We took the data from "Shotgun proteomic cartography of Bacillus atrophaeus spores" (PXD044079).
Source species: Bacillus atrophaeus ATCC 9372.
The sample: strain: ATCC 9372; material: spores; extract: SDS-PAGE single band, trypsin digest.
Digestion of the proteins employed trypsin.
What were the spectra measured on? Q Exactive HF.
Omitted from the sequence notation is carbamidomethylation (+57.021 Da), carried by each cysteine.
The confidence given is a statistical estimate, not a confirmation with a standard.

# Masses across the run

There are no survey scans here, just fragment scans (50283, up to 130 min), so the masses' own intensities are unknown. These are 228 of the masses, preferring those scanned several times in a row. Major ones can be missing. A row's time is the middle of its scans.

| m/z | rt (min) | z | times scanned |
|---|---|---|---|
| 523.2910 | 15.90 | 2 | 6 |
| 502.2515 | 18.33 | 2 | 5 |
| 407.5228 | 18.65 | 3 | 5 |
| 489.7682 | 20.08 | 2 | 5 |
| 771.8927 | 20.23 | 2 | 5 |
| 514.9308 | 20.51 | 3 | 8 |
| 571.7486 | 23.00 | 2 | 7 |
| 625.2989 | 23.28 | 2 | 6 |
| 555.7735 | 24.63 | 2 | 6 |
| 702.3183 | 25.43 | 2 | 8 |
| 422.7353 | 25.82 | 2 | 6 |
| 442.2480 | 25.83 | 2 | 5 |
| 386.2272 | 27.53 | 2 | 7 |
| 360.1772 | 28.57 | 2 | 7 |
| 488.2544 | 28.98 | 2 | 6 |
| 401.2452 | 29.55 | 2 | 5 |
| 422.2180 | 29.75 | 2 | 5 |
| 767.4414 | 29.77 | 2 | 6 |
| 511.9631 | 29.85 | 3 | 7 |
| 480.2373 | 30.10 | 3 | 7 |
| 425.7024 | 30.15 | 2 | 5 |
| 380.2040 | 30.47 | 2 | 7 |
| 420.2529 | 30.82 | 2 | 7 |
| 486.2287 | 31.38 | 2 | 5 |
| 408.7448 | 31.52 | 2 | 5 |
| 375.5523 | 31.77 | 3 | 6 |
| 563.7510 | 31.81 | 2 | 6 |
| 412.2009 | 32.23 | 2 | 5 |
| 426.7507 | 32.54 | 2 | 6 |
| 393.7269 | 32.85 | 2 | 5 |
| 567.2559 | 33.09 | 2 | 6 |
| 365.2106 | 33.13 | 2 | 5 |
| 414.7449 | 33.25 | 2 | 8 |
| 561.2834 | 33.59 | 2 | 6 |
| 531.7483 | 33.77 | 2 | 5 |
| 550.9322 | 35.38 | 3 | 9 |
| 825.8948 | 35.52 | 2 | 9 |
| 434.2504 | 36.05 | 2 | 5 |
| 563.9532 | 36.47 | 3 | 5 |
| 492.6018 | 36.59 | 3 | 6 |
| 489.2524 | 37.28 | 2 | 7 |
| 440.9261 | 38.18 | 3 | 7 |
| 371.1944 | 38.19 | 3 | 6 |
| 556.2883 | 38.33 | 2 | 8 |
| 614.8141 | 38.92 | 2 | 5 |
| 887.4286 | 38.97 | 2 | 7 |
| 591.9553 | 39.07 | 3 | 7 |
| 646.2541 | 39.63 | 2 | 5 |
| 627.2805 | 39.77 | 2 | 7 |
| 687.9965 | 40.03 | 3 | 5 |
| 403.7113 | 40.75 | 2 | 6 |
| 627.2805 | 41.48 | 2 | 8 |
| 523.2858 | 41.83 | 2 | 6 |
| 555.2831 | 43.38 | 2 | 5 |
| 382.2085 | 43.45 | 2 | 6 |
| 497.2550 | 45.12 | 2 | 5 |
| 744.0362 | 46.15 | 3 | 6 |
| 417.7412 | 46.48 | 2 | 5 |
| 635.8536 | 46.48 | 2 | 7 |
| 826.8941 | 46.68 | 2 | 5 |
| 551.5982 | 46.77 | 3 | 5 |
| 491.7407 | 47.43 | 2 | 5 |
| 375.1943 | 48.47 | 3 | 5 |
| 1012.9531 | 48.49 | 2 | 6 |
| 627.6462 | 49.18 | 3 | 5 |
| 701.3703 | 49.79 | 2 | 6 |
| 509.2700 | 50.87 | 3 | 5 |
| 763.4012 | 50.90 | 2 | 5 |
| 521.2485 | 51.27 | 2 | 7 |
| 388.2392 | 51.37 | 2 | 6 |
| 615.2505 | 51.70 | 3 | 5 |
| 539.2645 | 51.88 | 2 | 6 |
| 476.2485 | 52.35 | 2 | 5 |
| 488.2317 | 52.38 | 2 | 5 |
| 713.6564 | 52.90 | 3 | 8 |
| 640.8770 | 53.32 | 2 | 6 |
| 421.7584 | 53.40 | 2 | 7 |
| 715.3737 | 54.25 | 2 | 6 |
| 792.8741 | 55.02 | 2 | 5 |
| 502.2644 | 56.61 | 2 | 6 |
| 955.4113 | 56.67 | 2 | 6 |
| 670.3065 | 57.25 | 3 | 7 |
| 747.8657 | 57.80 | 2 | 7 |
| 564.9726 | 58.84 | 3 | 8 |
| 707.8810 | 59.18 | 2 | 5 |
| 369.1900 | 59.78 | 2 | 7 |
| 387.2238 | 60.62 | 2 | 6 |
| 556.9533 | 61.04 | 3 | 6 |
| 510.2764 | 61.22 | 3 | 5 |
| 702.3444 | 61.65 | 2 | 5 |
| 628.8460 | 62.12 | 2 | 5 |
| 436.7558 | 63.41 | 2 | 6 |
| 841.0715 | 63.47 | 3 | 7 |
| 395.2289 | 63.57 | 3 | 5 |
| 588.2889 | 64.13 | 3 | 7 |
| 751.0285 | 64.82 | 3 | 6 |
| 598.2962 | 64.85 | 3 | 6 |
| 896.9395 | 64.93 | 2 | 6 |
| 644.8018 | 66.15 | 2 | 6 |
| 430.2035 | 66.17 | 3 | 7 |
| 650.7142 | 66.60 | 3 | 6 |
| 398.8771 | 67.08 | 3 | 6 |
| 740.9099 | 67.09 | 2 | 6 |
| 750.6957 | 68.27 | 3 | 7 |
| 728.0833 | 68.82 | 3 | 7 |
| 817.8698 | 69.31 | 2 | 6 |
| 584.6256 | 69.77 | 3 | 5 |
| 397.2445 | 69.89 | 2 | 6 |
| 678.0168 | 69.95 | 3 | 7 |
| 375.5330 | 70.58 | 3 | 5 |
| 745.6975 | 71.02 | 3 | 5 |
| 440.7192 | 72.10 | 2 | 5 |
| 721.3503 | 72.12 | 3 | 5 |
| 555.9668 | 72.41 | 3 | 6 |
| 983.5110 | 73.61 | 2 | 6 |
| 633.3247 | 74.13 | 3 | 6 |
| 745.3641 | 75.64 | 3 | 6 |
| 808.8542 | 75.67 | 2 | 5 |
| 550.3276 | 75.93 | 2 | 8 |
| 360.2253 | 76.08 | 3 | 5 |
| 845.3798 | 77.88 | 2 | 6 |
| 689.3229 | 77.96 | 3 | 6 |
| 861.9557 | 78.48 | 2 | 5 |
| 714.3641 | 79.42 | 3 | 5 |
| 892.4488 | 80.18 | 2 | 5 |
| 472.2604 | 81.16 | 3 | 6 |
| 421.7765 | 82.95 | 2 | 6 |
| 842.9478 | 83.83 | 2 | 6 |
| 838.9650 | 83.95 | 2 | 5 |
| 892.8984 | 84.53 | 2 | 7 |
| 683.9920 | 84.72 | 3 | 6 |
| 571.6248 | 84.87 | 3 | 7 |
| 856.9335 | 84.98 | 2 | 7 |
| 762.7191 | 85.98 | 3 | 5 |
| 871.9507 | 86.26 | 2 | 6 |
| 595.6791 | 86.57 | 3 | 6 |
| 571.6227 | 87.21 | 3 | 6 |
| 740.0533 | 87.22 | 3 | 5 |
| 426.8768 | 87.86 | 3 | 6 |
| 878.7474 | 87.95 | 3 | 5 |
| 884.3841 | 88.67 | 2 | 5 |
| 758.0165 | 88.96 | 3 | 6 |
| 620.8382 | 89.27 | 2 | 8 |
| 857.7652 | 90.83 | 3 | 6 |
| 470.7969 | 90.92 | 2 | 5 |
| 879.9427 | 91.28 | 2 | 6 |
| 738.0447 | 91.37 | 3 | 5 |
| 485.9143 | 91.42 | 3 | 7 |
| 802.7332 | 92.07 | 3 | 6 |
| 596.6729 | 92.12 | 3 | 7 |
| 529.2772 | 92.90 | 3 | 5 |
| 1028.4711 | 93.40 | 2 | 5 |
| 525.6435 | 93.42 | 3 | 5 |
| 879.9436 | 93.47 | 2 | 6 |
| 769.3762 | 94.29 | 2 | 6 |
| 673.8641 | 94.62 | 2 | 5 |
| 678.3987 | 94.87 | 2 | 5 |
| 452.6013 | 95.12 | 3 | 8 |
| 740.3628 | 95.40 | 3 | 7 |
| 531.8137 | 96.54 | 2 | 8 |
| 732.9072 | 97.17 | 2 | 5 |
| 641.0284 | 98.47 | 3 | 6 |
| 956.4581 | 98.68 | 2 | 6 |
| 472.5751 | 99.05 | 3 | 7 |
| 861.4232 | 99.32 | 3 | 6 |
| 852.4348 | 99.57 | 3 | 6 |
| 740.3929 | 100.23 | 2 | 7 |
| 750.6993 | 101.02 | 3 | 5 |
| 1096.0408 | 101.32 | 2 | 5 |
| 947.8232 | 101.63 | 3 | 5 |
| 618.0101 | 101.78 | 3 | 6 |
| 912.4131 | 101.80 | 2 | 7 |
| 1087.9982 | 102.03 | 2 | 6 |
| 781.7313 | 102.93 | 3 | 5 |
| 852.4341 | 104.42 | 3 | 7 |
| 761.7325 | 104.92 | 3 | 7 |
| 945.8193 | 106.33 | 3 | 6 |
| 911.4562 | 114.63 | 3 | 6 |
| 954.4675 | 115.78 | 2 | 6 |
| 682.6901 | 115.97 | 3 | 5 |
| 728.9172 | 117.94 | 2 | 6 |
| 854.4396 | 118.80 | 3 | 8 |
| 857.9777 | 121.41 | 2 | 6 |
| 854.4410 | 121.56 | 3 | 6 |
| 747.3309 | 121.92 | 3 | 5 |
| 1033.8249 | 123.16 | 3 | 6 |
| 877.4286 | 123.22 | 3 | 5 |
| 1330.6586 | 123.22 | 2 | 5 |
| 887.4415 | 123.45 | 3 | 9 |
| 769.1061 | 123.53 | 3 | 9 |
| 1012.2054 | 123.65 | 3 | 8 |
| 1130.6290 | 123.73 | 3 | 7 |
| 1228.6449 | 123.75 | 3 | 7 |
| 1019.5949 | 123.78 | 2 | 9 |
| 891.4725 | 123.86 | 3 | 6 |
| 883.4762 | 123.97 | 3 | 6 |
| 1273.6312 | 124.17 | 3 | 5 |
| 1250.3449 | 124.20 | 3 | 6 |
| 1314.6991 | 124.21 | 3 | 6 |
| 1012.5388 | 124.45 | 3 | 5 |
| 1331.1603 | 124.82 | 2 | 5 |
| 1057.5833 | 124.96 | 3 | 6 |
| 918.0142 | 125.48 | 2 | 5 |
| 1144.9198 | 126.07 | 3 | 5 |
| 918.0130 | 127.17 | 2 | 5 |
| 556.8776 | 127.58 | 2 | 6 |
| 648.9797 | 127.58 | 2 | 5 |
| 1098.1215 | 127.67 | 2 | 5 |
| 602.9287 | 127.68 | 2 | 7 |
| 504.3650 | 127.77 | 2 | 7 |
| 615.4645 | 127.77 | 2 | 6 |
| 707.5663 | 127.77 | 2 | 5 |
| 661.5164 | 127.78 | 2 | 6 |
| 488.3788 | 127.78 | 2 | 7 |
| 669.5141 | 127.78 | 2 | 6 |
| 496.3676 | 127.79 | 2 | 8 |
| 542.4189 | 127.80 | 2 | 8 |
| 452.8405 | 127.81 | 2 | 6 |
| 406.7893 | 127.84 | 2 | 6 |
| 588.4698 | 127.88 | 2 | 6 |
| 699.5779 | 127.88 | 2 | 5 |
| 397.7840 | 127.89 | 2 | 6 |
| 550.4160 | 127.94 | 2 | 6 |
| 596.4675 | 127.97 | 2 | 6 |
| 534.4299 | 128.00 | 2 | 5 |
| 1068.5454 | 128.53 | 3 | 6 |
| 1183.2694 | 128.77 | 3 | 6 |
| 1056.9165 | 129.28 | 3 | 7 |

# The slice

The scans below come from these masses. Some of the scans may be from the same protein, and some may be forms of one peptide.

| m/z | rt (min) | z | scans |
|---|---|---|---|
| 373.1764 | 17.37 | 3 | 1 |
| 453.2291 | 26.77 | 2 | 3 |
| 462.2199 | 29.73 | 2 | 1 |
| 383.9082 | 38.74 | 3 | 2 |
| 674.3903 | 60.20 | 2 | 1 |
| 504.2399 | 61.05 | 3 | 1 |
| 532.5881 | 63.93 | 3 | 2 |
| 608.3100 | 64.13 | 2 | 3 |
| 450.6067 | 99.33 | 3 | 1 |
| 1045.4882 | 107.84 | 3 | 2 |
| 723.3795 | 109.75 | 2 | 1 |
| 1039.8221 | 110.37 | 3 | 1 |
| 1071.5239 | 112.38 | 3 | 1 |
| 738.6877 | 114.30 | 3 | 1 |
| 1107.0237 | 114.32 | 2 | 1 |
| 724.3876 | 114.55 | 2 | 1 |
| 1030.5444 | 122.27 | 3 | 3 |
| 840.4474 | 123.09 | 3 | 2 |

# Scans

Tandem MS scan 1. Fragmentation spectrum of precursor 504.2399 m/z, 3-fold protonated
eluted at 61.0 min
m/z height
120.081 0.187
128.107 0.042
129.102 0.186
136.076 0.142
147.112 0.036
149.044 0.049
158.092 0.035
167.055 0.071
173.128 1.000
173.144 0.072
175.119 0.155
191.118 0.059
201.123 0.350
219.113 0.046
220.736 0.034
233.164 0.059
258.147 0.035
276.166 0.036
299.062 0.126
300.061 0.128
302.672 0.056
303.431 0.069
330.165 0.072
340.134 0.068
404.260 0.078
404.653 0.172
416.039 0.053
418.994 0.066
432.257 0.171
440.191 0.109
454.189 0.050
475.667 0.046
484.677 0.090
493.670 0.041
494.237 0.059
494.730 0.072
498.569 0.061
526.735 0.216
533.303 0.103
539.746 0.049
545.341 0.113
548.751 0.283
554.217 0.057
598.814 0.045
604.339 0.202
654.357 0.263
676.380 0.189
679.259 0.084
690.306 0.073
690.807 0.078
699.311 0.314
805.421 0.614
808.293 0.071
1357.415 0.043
Shortlist:
1) ISVDPEEVAEKTR and a calcium ion in place of two protons (+37.947 Da), position not fixed by the fragments, strong, 90%
Assignments: 175.12 y1+, 276.17 y2+, 404.26 y3+, 533.30 y4+, 604.34 y5+, 302.67 y5++, 548.75 y9++, 699.31 y12++, 201.12 b2+, 679.26 b6+, 808.29 b7+, 158.09 y1-NH3+, 258.15 y4-H2O++, 539.75 y9-H2O++, 690.31 y12-H2O++, 173.13 a2+, 498.57 p-NH3+++, 690.81 y12-H2O++ 13C

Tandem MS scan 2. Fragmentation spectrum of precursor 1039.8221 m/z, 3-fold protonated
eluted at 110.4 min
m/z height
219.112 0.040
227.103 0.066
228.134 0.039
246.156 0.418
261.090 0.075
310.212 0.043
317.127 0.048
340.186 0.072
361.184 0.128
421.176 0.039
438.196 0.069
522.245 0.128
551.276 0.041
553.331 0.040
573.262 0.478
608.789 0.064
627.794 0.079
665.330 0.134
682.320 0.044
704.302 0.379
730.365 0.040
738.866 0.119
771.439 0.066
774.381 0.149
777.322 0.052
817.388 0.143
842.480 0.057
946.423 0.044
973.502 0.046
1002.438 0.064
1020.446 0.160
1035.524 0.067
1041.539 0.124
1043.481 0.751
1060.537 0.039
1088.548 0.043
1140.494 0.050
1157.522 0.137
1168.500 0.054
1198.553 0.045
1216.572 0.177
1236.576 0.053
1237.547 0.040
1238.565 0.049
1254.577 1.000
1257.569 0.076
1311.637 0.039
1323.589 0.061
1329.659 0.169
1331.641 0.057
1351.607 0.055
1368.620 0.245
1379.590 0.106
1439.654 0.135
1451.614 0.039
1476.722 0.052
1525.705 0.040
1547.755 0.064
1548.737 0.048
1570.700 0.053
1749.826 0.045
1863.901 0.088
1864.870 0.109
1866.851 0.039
Shortlist:
1) EMVQSMAKDPVIFAMANPNPEIMPDDAR, very strong, 99%
Assignments: 246.16 y2+, 361.18 y3+, 573.26 y5+, 704.30 y6+, 817.39 y7+, 946.42 y8+, 1043.48 y9+, 522.25 y9++, 1157.52 y10+, 1254.58 y11+, 627.79 y11++, 1368.62 y12+, 1439.65 y13+, 1570.70 y14+, 261.09 b2+, 777.32 b7+, 1020.45 b9+, 1216.57 b11+, 608.79 b11++, 1329.66 b12+, 665.33 b12++, 1476.72 b13+, 738.87 b13++, 1547.76 b14+, 774.38 b14++, 1749.83 b16+, 1140.49 y10-NH3+, 1236.58 y11-H2O+, 1237.55 y11-NH3+, 1351.61 y12-NH3+, 1002.44 b9-H2O+, 1198.55 b11-H2O+, 1311.64 b12-H2O+, 219.11 internal FA, 227.10 internal PE, 228.13 internal VQ, 310.21 internal PVI, 317.13 internal MAN, 340.19 internal PEI, 438.20 internal PNPE, 682.32 internal PNPEIM

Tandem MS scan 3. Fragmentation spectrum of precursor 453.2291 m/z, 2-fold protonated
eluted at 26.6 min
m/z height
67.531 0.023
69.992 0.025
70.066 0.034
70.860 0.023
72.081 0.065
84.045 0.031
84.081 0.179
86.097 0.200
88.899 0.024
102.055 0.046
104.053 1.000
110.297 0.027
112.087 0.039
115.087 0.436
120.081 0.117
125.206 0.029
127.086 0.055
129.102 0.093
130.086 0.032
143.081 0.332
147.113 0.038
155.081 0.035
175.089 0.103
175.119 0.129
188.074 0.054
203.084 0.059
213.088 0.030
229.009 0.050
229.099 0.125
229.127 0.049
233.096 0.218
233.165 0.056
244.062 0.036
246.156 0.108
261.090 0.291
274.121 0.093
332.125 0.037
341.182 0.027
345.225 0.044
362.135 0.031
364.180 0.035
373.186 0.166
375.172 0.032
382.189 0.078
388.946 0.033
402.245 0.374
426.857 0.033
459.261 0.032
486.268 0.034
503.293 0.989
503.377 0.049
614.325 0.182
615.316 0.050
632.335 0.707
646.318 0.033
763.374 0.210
Shortlist:
1) AAMETGVAR, very strong, 99%
Assignments: 175.12 y1+, 246.16 y2+, 345.23 y3+, 402.25 y4+, 503.29 y5+, 632.34 y6+, 763.37 y7+, 382.19 y7++, 143.08 b2+, 274.12 b3+, 229.13 y2-NH3+, 486.27 y5-NH3+, 614.33 y6-H2O+, 373.19 y7-H2O++, 115.09 a2+, 175.09 internal AM-CO, 203.08 internal AM, 233.10 internal ME-CO, 261.09 internal ME, 332.13 internal AME, 362.14 internal MET, 72.08 imm(V), 84.05 imm(E-H2O), 102.06 imm(E), 104.05 imm(M), 112.09 imm(R-NH3)

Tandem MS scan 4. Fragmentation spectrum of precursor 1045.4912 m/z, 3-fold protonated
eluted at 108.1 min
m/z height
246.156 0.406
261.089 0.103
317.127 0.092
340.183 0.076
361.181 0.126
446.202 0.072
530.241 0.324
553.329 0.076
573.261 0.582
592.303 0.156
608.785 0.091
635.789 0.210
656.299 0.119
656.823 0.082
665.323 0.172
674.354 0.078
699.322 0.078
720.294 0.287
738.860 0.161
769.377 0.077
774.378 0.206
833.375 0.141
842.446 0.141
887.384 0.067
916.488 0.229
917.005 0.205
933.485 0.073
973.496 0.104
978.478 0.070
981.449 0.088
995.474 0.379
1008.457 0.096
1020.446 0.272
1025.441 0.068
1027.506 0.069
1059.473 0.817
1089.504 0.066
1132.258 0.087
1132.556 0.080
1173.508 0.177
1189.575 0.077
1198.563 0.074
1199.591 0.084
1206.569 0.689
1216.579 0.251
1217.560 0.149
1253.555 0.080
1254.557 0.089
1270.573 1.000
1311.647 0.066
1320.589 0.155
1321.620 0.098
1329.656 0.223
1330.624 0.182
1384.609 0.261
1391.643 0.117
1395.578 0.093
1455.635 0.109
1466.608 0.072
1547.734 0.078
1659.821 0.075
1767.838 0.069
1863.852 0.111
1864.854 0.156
Shortlist:
1) EMVQSMAKDPVIFAMANPNPEIM(+15.99)PDDAR with an M+1 precursor, very strong, 99%
Assignments: 246.16 y2+, 361.18 y3+, 573.26 y5+, 720.29 y6+, 833.38 y7+, 1059.47 y9+, 530.24 y9++, 1173.51 y10+, 1270.57 y11+, 635.79 y11++, 1384.61 y12+, 1455.64 y13+, 261.09 b2+, 1020.45 b9+, 1216.58 b11+, 608.79 b11++, 1329.66 b12+, 665.32 b12++, 738.86 b13++, 1547.73 b14+, 774.38 b14++, 1863.85 b17+, 656.30 y6-CH4SO+, 769.38 y7-CH4SO+, 995.47 y9-CH4SO+, 1206.57 y11-CH4SO+, 1253.56 y11-NH3+, 1391.64 y13-CH4SO+, 1198.56 b11-H2O+, 1311.65 b12-H2O+, 656.82 b12-NH3++, 317.13 internal MAN, 340.18 internal PEI, 446.20 internal MVQS, 1254.56 y11-NH3+ 13C, 1864.85 b17+ 13C

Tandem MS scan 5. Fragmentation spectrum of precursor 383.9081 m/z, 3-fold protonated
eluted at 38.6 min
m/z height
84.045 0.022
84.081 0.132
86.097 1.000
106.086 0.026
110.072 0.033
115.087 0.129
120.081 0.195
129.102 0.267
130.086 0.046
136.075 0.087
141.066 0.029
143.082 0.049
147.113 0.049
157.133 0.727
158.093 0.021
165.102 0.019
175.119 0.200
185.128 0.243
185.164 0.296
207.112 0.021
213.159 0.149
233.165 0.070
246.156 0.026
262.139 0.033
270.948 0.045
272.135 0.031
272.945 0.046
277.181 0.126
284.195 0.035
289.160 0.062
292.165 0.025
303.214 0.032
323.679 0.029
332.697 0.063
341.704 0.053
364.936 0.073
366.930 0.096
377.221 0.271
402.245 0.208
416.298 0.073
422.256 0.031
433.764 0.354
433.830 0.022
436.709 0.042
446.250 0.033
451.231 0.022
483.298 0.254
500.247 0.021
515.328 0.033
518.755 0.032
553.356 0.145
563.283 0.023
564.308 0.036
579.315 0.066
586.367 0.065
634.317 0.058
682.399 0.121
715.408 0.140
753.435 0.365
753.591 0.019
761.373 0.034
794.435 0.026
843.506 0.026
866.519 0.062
Shortlist:
1) AIVLAEHLKR, very strong, 99%
Assignments: 175.12 y1+, 303.21 y2+, 416.30 y3+, 553.36 y4+, 277.18 y4++, 682.40 y5+, 341.70 y5++, 753.44 y6+, 377.22 y6++, 866.52 y7+, 433.76 y7++, 483.30 y8++, 185.13 b2+, 284.20 b3+, 158.09 y1-NH3+, 332.70 y5-H2O++, 157.13 a2+, 185.16 internal IV-CO, 213.16 internal IV, 451.23 internal LAEH, 84.05 imm(E-H2O), 84.08 imm(K-NH3), 86.10 imm(L/I), 110.07 imm(H)
Probable second peptide in the scan: AAYKEAILNR/3 at m/z 383.55, with 143.08 b2+, 289.16 y2+, 402.25 y3+, 515.33 y4+, 563.28 b5+, 586.37 y5+, 634.32 b6+, 715.41 y6+, 843.51 y7+

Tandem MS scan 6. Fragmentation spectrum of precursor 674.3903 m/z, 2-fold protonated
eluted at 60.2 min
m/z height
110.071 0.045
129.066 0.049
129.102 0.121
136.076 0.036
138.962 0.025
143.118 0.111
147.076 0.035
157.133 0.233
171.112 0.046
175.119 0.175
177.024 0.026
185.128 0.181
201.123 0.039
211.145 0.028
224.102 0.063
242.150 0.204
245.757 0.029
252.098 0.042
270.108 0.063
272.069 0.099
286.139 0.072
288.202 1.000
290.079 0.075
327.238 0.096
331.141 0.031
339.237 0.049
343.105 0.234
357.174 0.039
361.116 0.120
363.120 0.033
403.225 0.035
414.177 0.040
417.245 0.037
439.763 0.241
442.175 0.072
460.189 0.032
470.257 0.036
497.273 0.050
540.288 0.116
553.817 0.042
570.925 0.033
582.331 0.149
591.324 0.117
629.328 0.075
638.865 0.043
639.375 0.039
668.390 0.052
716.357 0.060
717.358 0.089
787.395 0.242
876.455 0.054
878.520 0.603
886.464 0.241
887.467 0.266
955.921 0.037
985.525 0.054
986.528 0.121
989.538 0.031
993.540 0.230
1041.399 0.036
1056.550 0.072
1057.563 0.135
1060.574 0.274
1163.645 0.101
Shortlist:
1) ALGIDPLKHDIR, very strong, 99%
Assignments: 175.12 y1+, 288.20 y2+, 403.23 y3+, 540.29 y4+, 668.39 y5+, 878.52 y7+, 439.76 y7++, 993.54 y8+, 497.27 y8++, 553.82 y9++, 1163.65 y10+, 582.33 y10++, 638.87 y11++, 185.13 b2+, 242.15 b3+, 470.26 b5+, 1060.57 b10+, 157.13 a2+, 143.12 internal LG-CO, 171.11 internal LG, 211.15 internal PL, 286.14 internal GID, 339.24 internal PLK, 591.32 internal PLKHD, 110.07 imm(H)
Probable second peptide in the scan: ECAVVASPDEIR/2 at m/z 673.32, with 290.08 b2+, 361.12 b3+, 417.25 y3+, 629.33 y5+, 716.36 y6+, 787.40 y7+, 886.46 y8+, 985.53 y9+

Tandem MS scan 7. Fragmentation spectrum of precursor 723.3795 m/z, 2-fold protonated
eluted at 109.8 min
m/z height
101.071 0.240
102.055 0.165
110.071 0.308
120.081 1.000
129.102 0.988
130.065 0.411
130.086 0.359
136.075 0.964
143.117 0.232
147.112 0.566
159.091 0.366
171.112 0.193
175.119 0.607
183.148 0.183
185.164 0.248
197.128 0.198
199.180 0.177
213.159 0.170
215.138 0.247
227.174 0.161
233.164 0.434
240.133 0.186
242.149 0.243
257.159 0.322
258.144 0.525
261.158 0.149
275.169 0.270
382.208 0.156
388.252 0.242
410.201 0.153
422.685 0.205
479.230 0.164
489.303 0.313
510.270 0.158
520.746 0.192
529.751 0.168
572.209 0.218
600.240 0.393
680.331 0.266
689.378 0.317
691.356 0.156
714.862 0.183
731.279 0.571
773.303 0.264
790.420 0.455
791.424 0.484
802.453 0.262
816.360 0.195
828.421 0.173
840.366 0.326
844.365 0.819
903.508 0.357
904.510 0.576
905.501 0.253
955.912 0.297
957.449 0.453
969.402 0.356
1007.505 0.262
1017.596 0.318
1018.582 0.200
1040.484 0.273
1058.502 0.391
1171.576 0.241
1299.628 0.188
Shortlist:
1) M(+15.99)NIQD(-18.01)MILTLQK, moderate, 65%
2) MNIQD(-18.01)M(+15.99)ILTLQK, very weak, 20%
Positional isomers that this scan does not fully resolve.
Assignments for the leading candidate: 147.11 y1+, 275.17 y2+, 388.25 y3+, 489.30 y4+, 600.24 b5+, 731.28 b6+, 844.37 b7+, 957.45 b8+, 1058.50 b9+, 1171.58 b10+, 1299.63 b11+, 129.10 y1-H2O+, 130.09 y1-NH3+, 257.16 y2-H2O+, 258.14 y2-NH3+, 1040.48 b9-H2O+, 714.86 p-NH3++, 101.07 imm(Q)

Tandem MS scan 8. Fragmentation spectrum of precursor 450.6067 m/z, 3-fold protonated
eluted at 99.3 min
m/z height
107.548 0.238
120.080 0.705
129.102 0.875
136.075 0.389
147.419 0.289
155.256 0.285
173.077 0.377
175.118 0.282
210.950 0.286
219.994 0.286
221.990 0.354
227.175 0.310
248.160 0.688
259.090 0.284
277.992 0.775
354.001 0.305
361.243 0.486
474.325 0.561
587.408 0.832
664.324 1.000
Shortlist:
1) SGKYDLVLLLTK, strong, 90%
Assignments: 248.16 y2+, 361.24 y3+, 474.33 y4+, 587.41 y5+, 664.32 b6+, 129.10 y1-H2O+, 227.18 internal LL, 136.08 imm(Y)

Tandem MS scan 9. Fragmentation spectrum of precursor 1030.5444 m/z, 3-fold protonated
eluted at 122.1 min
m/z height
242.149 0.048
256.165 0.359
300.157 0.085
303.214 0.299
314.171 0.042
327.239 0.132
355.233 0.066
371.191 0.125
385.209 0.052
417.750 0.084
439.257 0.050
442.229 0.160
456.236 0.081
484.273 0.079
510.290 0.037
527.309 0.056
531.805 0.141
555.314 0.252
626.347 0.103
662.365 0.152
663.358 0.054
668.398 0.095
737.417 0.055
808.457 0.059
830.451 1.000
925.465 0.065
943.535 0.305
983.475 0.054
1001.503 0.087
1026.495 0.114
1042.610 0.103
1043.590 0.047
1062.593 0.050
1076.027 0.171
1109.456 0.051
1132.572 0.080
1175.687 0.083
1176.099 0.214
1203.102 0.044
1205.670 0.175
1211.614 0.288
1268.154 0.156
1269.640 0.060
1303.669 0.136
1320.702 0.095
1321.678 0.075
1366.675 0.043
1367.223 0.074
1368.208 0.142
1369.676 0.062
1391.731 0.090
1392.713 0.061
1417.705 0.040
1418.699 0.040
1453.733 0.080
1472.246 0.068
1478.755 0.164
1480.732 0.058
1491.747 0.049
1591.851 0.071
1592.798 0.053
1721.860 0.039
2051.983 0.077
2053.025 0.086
Shortlist:
1) IAAVEAIASLVSDEELSADYVIPAPFDKR, very strong, 99%
Assignments: 303.21 y2+, 662.37 y5+, 830.45 y7+, 943.54 y8+, 1042.61 y9+, 1205.67 y10+, 1320.70 y11+, 1391.73 y12+, 1478.76 y13+, 1591.85 y14+, 925.47 y16++, 2051.98 y18+, 1026.50 y18++, 1076.03 y19++, 1132.57 y20++, 1176.10 y21++, 1211.61 y22++, 1268.15 y23++, 1303.67 y24++, 1368.21 y25++, 1417.71 y26++, 256.17 b3+, 355.23 b4+, 484.27 b5+, 555.31 b6+, 668.40 b7+, 1203.10 y22-NH3++, 808.46 b9-H2O+, 1480.73 b15-H2O+, 327.24 a4+, 242.15 internal AAV, 300.16 internal AVE, 314.17 internal EAI, 371.19 internal AAVE, 385.21 internal EAIA

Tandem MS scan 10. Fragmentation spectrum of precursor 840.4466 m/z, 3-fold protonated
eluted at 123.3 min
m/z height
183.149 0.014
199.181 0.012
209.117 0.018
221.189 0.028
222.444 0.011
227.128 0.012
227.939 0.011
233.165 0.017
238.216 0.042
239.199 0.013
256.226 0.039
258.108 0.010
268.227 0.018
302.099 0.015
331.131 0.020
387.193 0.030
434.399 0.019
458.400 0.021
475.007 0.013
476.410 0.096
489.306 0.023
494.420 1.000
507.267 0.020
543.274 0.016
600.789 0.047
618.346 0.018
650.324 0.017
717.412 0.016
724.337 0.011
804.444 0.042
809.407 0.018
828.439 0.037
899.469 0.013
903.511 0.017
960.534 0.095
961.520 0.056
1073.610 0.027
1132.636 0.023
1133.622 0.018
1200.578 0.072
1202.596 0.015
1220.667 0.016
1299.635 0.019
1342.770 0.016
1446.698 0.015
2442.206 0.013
Shortlist:
1) DGSLKDVIADADVFIGVSVEGALTK, very strong, 99%
Assignments: 489.31 y5+, 618.35 y6+, 717.41 y7+, 804.44 y8+, 903.51 y9+, 960.53 y10+, 1073.61 y11+, 1220.67 y12+, 828.44 b8+, 899.47 b9+, 543.27 b11++, 1200.58 b12+, 600.79 b12++, 1299.64 b13+, 650.32 b13++, 1446.70 b14+, 258.11 internal ADA, 302.10 internal DAD

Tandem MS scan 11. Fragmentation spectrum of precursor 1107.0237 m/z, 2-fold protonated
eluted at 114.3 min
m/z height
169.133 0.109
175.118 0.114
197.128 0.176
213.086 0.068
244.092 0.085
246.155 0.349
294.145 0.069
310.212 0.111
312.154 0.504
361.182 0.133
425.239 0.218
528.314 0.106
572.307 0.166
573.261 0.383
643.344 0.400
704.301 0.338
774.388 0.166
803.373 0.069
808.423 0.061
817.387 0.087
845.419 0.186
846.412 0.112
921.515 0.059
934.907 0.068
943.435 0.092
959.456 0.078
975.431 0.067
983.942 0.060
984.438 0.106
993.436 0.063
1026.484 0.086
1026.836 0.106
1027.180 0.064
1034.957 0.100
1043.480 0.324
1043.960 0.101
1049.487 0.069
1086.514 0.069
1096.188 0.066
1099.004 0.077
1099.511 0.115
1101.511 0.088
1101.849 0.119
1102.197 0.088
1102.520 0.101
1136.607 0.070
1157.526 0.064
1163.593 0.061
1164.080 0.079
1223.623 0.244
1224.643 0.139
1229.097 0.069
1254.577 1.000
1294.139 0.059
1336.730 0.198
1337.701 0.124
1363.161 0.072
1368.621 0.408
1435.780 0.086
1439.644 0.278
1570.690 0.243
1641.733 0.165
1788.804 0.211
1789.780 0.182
Compared with scan 2, this peptide measures about 904.41 Da lighter. Shared peaks include that scan's y6+, y7+, y9+, y10+, y11+, y12+, y13+ and y14+. Moved by the same mass: that scan's b11+ to 312.15 (b3+ here), b12+ to 425.24 (b4+ here), b13+ to 572.31 (b5+ here), b14+ to 643.34 (b6+ here), b16+ to 845.42 (b8+ here).
Shortlist:
1) DPVIFAMANPNPEIMPDDAR, very strong, 99%
Assignments: 175.12 y1+, 246.16 y2+, 361.18 y3+, 573.26 y5+, 704.30 y6+, 817.39 y7+, 1043.48 y9+, 1157.53 y10+, 1254.58 y11+, 1368.62 y12+, 1439.64 y13+, 1570.69 y14+, 1641.73 y15+, 1788.80 y16+, 213.09 b2+, 312.15 b3+, 425.24 b4+, 572.31 b5+, 643.34 b6+, 774.39 b7+, 845.42 b8+, 959.46 b9+, 294.15 b3-H2O+, 169.13 internal PV-CO, 197.13 internal PV, 310.21 internal PVI, 528.31 internal PVIFA

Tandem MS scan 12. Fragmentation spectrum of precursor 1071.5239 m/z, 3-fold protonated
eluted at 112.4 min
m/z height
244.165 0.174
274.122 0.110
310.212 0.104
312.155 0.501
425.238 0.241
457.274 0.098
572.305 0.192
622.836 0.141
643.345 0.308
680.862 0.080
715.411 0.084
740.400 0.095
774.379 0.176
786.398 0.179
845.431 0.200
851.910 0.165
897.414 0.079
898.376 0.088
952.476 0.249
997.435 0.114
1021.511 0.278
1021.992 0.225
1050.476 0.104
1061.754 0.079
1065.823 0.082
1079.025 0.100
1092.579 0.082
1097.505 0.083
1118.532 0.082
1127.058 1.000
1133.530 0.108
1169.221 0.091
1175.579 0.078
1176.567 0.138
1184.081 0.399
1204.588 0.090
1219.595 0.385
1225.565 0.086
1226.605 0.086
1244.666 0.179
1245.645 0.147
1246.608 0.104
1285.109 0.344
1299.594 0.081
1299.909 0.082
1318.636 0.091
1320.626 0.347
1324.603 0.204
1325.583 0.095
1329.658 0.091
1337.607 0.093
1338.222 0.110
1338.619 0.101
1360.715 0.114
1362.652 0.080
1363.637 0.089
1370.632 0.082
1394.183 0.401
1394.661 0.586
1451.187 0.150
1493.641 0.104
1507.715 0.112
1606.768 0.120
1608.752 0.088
Shortlist:
1) DPVIFAMANPNPEIMPDDAREAGASVIGTGR with an M+1 precursor, strong, 90%
Assignments: 1244.67 y13+, 622.84 y13++, 786.40 y16++, 851.91 y17++, 1021.51 y20++, 1127.06 y22++, 1184.08 y23++, 1219.60 y24++, 1285.11 y25++, 1320.63 y26++, 1394.18 y27++, 312.16 b3+, 425.24 b4+, 572.31 b5+, 643.35 b6+, 774.38 b7+, 845.43 b8+, 1118.53 y22-NH3++, 1175.58 y23-NH3++, 274.12 internal AMA, 310.21 internal PVI

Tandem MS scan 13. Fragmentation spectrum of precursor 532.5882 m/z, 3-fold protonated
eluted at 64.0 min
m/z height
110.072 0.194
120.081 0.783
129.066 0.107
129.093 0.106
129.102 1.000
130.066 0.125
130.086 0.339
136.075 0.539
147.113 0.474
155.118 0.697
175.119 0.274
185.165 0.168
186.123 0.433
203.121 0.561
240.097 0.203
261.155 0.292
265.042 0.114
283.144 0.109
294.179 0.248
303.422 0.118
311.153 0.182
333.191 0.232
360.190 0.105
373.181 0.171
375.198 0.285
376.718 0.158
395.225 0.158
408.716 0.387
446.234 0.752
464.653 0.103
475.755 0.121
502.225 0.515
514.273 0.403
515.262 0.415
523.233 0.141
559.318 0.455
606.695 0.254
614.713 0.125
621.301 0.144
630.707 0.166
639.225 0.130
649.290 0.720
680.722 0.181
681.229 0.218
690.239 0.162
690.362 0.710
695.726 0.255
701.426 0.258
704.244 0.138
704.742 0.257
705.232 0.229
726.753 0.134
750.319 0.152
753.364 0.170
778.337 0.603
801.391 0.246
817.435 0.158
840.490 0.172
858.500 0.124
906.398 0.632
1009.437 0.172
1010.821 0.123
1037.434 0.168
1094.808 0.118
Shortlist:
1) TRDEFEQMIANNK, very strong, 99%
Assignments: 147.11 y1+, 261.16 y2+, 375.20 y3+, 446.23 y4+, 559.32 y5+, 690.36 y6+, 373.18 b3+, 502.23 b4+, 649.29 b5+, 778.34 b6+, 906.40 b7+, 1037.43 b8+, 129.10 y1-H2O+, 130.09 y1-NH3+, 801.39 y7-NH3+, 621.30 a5+, 1009.44 a8+, 120.08 imm(F)

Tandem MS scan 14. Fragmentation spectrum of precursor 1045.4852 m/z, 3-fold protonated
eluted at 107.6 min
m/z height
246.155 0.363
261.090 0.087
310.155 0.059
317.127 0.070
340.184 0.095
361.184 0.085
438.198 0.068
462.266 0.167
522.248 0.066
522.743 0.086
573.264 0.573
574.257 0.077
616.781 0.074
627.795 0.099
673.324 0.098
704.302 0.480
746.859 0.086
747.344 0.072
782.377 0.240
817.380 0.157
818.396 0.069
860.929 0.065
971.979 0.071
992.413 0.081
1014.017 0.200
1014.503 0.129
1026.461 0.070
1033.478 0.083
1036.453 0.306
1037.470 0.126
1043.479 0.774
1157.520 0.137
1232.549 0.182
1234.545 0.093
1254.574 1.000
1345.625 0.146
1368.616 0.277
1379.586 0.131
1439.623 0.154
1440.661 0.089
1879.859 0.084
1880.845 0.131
Shortlist:
1) EMVQSM(+15.99)AKDPVIFAMANPNPEIMPDDAR with an M+1 precursor, strong, 95%
Assignments: 246.16 y2+, 361.18 y3+, 573.26 y5+, 704.30 y6+, 817.38 y7+, 1043.48 y9+, 522.25 y9++, 1157.52 y10+, 1254.57 y11+, 627.80 y11++, 1368.62 y12+, 261.09 b2+, 1036.45 b9+, 1232.55 b11+, 616.78 b11++, 1345.63 b12+, 673.32 b12++, 746.86 b13++, 782.38 b14++, 1879.86 b17+, 1026.46 y9-NH3+, 1037.47 b19-NH3++, 317.13 internal MAN, 340.18 internal PEI, 438.20 internal PNPE

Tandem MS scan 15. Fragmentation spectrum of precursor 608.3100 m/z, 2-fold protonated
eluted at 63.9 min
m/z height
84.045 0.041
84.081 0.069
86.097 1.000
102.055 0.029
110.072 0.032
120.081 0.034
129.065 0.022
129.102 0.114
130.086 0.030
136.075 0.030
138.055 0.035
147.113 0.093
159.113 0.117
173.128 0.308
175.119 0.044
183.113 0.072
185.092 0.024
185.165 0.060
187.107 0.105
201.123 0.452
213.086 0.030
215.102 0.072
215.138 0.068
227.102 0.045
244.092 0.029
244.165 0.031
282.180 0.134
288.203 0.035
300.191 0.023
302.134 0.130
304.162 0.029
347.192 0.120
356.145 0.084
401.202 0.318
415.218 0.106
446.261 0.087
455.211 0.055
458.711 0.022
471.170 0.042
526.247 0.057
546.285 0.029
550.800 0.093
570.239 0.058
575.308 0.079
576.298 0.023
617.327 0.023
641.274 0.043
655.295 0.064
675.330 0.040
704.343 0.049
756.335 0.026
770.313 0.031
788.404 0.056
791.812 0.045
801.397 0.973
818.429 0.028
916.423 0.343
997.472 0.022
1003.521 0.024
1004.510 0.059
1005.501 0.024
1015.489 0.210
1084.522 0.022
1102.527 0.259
Shortlist:
1) ISVDPEEVAEK, very strong, 99%
Assignments: 147.11 y1+, 347.19 y3+, 446.26 y4+, 575.31 y5+, 704.34 y6+, 801.40 y7+, 401.20 y7++, 916.42 y8+, 458.71 y8++, 1015.49 y9+, 1102.53 y10+, 201.12 b2+, 300.19 b3+, 415.22 b4+, 129.10 y1-H2O+, 130.09 y1-NH3+, 1084.52 y10-H2O+, 183.11 b2-H2O+, 282.18 b3-H2O+, 173.13 a2+, 159.11 internal SV-CO, 185.09 internal DP-CO, 187.11 internal SV, 213.09 internal DP, 215.10 internal VD, 227.10 internal PE, 302.13 internal SVD, 356.15 internal PEE, 455.21 internal PEEV, 471.17 internal DPEE, 526.25 internal PEEVA, 655.30 internal PEEVAE, 84.05 imm(E-H2O), 84.08 imm(K-NH3), 86.10 imm(L/I), 102.06 imm(E)

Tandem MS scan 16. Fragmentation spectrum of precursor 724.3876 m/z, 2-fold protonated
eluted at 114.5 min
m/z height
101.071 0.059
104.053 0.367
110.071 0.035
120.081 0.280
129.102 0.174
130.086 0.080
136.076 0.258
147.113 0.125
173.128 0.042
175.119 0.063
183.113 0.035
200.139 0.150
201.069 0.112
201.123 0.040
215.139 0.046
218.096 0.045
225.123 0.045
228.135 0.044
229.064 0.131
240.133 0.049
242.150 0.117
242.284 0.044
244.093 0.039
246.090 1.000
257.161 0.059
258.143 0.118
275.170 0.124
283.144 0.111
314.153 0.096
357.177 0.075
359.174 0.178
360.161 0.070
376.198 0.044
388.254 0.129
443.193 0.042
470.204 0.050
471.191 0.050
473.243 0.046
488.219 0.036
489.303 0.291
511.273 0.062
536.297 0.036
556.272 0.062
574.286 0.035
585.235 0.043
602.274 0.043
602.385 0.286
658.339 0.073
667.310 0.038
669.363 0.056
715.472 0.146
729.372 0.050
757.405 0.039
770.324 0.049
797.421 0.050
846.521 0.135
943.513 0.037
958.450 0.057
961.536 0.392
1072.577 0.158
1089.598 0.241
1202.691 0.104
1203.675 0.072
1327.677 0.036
Shortlist:
1) MNIQDMILTLQK, very strong, 99%
Assignments: 147.11 y1+, 275.17 y2+, 388.25 y3+, 489.30 y4+, 602.39 y5+, 715.47 y6+, 846.52 y7+, 961.54 y8+, 1089.60 y9+, 1202.69 y10+, 246.09 b2+, 359.17 b3+, 129.10 y1-H2O+, 130.09 y1-NH3+, 257.16 y2-H2O+, 258.14 y2-NH3+, 1072.58 y9-NH3+, 536.30 y9-H2O++, 229.06 b2-NH3+, 470.20 b4-NH3+, 585.24 b5-NH3+, 218.10 a2+, 200.14 internal NI-CO, 215.14 internal LT, 228.14 internal NI, 242.15 internal IQ, 244.09 internal QD, 357.18 internal IQD, 360.16 internal DMI, 473.24 internal DMIL, 488.22 internal IQDM, 101.07 imm(Q), 104.05 imm(M)

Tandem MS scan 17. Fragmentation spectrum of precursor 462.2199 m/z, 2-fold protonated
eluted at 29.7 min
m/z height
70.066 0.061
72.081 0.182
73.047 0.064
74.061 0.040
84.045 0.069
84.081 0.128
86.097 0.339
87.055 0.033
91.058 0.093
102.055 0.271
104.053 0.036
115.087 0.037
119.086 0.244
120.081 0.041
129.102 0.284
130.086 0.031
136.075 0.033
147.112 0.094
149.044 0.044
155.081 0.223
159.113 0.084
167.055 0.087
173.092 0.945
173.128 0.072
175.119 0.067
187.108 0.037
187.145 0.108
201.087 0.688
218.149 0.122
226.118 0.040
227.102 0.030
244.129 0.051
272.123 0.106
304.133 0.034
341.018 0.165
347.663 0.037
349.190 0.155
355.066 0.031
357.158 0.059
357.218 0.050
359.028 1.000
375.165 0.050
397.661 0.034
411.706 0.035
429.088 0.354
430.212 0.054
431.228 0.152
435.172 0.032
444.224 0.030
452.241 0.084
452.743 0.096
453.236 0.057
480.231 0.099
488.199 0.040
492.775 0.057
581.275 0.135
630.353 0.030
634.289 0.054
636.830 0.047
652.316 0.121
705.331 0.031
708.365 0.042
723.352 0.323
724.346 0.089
Shortlist: no confident match

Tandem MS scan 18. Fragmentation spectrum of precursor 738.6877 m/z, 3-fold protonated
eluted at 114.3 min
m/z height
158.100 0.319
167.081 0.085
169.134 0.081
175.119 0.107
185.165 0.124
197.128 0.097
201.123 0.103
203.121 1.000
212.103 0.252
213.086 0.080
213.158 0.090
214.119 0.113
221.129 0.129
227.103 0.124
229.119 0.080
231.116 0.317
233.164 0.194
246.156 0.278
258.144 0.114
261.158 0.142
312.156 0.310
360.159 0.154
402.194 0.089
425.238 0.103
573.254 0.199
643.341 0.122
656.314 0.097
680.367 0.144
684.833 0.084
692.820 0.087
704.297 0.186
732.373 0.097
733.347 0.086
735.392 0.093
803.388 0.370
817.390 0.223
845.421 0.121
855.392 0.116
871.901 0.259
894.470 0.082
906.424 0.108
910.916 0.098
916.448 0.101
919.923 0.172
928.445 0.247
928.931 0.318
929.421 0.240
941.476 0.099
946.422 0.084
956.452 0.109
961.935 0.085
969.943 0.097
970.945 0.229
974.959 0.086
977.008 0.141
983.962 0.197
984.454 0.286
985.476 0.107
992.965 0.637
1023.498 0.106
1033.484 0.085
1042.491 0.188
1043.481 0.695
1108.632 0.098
Shortlist:
1) DPVIFAMANPNPEIMPDDAR with an M+1 precursor, very strong, 98%
Assignments: 175.12 y1+, 246.16 y2+, 573.25 y5+, 704.30 y6+, 817.39 y7+, 946.42 y8+, 1043.48 y9+, 213.09 b2+, 312.16 b3+, 425.24 b4+, 643.34 b6+, 845.42 b8+

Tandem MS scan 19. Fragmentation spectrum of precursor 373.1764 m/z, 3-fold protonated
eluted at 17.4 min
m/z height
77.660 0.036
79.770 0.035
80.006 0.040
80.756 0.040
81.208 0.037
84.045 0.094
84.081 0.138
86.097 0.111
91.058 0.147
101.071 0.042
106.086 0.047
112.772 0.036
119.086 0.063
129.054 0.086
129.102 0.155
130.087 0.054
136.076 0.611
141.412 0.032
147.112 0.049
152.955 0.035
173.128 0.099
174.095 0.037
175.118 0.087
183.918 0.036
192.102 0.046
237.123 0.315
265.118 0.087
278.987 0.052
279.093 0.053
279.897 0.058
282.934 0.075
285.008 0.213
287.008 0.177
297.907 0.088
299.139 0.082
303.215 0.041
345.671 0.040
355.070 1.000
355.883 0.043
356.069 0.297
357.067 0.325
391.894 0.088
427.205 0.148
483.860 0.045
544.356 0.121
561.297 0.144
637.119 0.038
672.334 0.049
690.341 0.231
Shortlist:
1) TYYEEREK, very strong, 99%
Assignments: 147.11 y1+, 561.30 y4+, 690.34 y5+, 345.67 y5++, 427.21 y6++, 265.12 b2+, 129.10 y1-H2O+, 130.09 y1-NH3+, 672.33 y5-H2O+, 237.12 a2+, 84.05 imm(E-H2O), 84.08 imm(K-NH3), 136.08 imm(Y)

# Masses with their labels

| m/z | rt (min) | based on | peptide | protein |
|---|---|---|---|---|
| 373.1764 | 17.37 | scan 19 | TYYEEREK | glyQ |
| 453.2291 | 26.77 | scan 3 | AAMETGVAR | NADP-dependent malic enzyme (Conversion of malate into pyruvate) (A0ABN3ZC88) |
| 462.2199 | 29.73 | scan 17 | unknown | - |
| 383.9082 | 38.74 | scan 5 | AIVLAEHLKR | gmk |
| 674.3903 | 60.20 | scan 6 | ALGIDPLKHDIR | glyQ |
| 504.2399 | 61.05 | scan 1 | ISVDPEEVAEKTR + a calcium ion in place of two protons (+37.947 Da) (site open) | NADP-dependent malic enzyme (Conversion of malate into pyruvate) (A0ABN3ZC88) |
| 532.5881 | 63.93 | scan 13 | TRDEFEQMIANNK | gmk |
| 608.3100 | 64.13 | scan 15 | ISVDPEEVAEK | NADP-dependent malic enzyme (Conversion of malate into pyruvate) (A0ABN3ZC88) |
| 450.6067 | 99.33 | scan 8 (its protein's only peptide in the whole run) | SGKYDLVLLLTK | 2-dehydropantoate 2-reductase (A0ABN3ZC91) (rests on one peptide) |
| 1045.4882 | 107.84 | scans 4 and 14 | EMVQSMAKDPVIFAMANPNPEIM(+15.99)PDDAR with an M+1 precursor | NADP-dependent malic enzyme (Conversion of malate into pyruvate) (A0ABN3ZC88) |
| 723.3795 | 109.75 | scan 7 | M(+15.99)NIQD(-18.01)MILTLQK (site uncertain) | glyQ |
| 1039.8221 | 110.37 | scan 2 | EMVQSMAKDPVIFAMANPNPEIMPDDAR | NADP-dependent malic enzyme (Conversion of malate into pyruvate) (A0ABN3ZC88) |
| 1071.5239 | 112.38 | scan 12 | DPVIFAMANPNPEIMPDDAREAGASVIGTGR with an M+1 precursor | NADP-dependent malic enzyme (Conversion of malate into pyruvate) (A0ABN3ZC88) |
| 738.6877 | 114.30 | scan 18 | DPVIFAMANPNPEIMPDDAR with an M+1 precursor | NADP-dependent malic enzyme (Conversion of malate into pyruvate) (A0ABN3ZC88) |
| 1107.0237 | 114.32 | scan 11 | DPVIFAMANPNPEIMPDDAR | NADP-dependent malic enzyme (Conversion of malate into pyruvate) (A0ABN3ZC88) |
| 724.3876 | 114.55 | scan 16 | MNIQDMILTLQK | glyQ |
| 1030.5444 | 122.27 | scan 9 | IAAVEAIASLVSDEELSADYVIPAPFDKR | NADP-dependent malic enzyme (Conversion of malate into pyruvate) (A0ABN3ZC88) |
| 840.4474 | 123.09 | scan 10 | DGSLKDVIADADVFIGVSVEGALTK | NADP-dependent malic enzyme (Conversion of malate into pyruvate) (A0ABN3ZC88) |

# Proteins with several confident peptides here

- Scans 1, 2, 3, 4, 9, 10, 11, 12, 14, 15 and 18: 8 peptides of NADP-dependent malic enzyme (Conversion of malate into pyruvate) (BATR1942_12395, A0ABN3ZC88). These scans cover residues 245-308, 342-370 and 382-403 of its 410 residues.
- Scans 5 and 13: 2 peptides of Guanylate kinase (gmk, A0ABN3Z819). These scans cover residues 58-70 and 181-190 of its 204 residues.
- Scans 6, 7, 16 and 19: 3 peptides of Glycine--tRNA ligase alpha subunit (glyQ, A0ABM5LYU9). These scans cover residues 1-12, 98-109 and 274-281 of its 295 residues.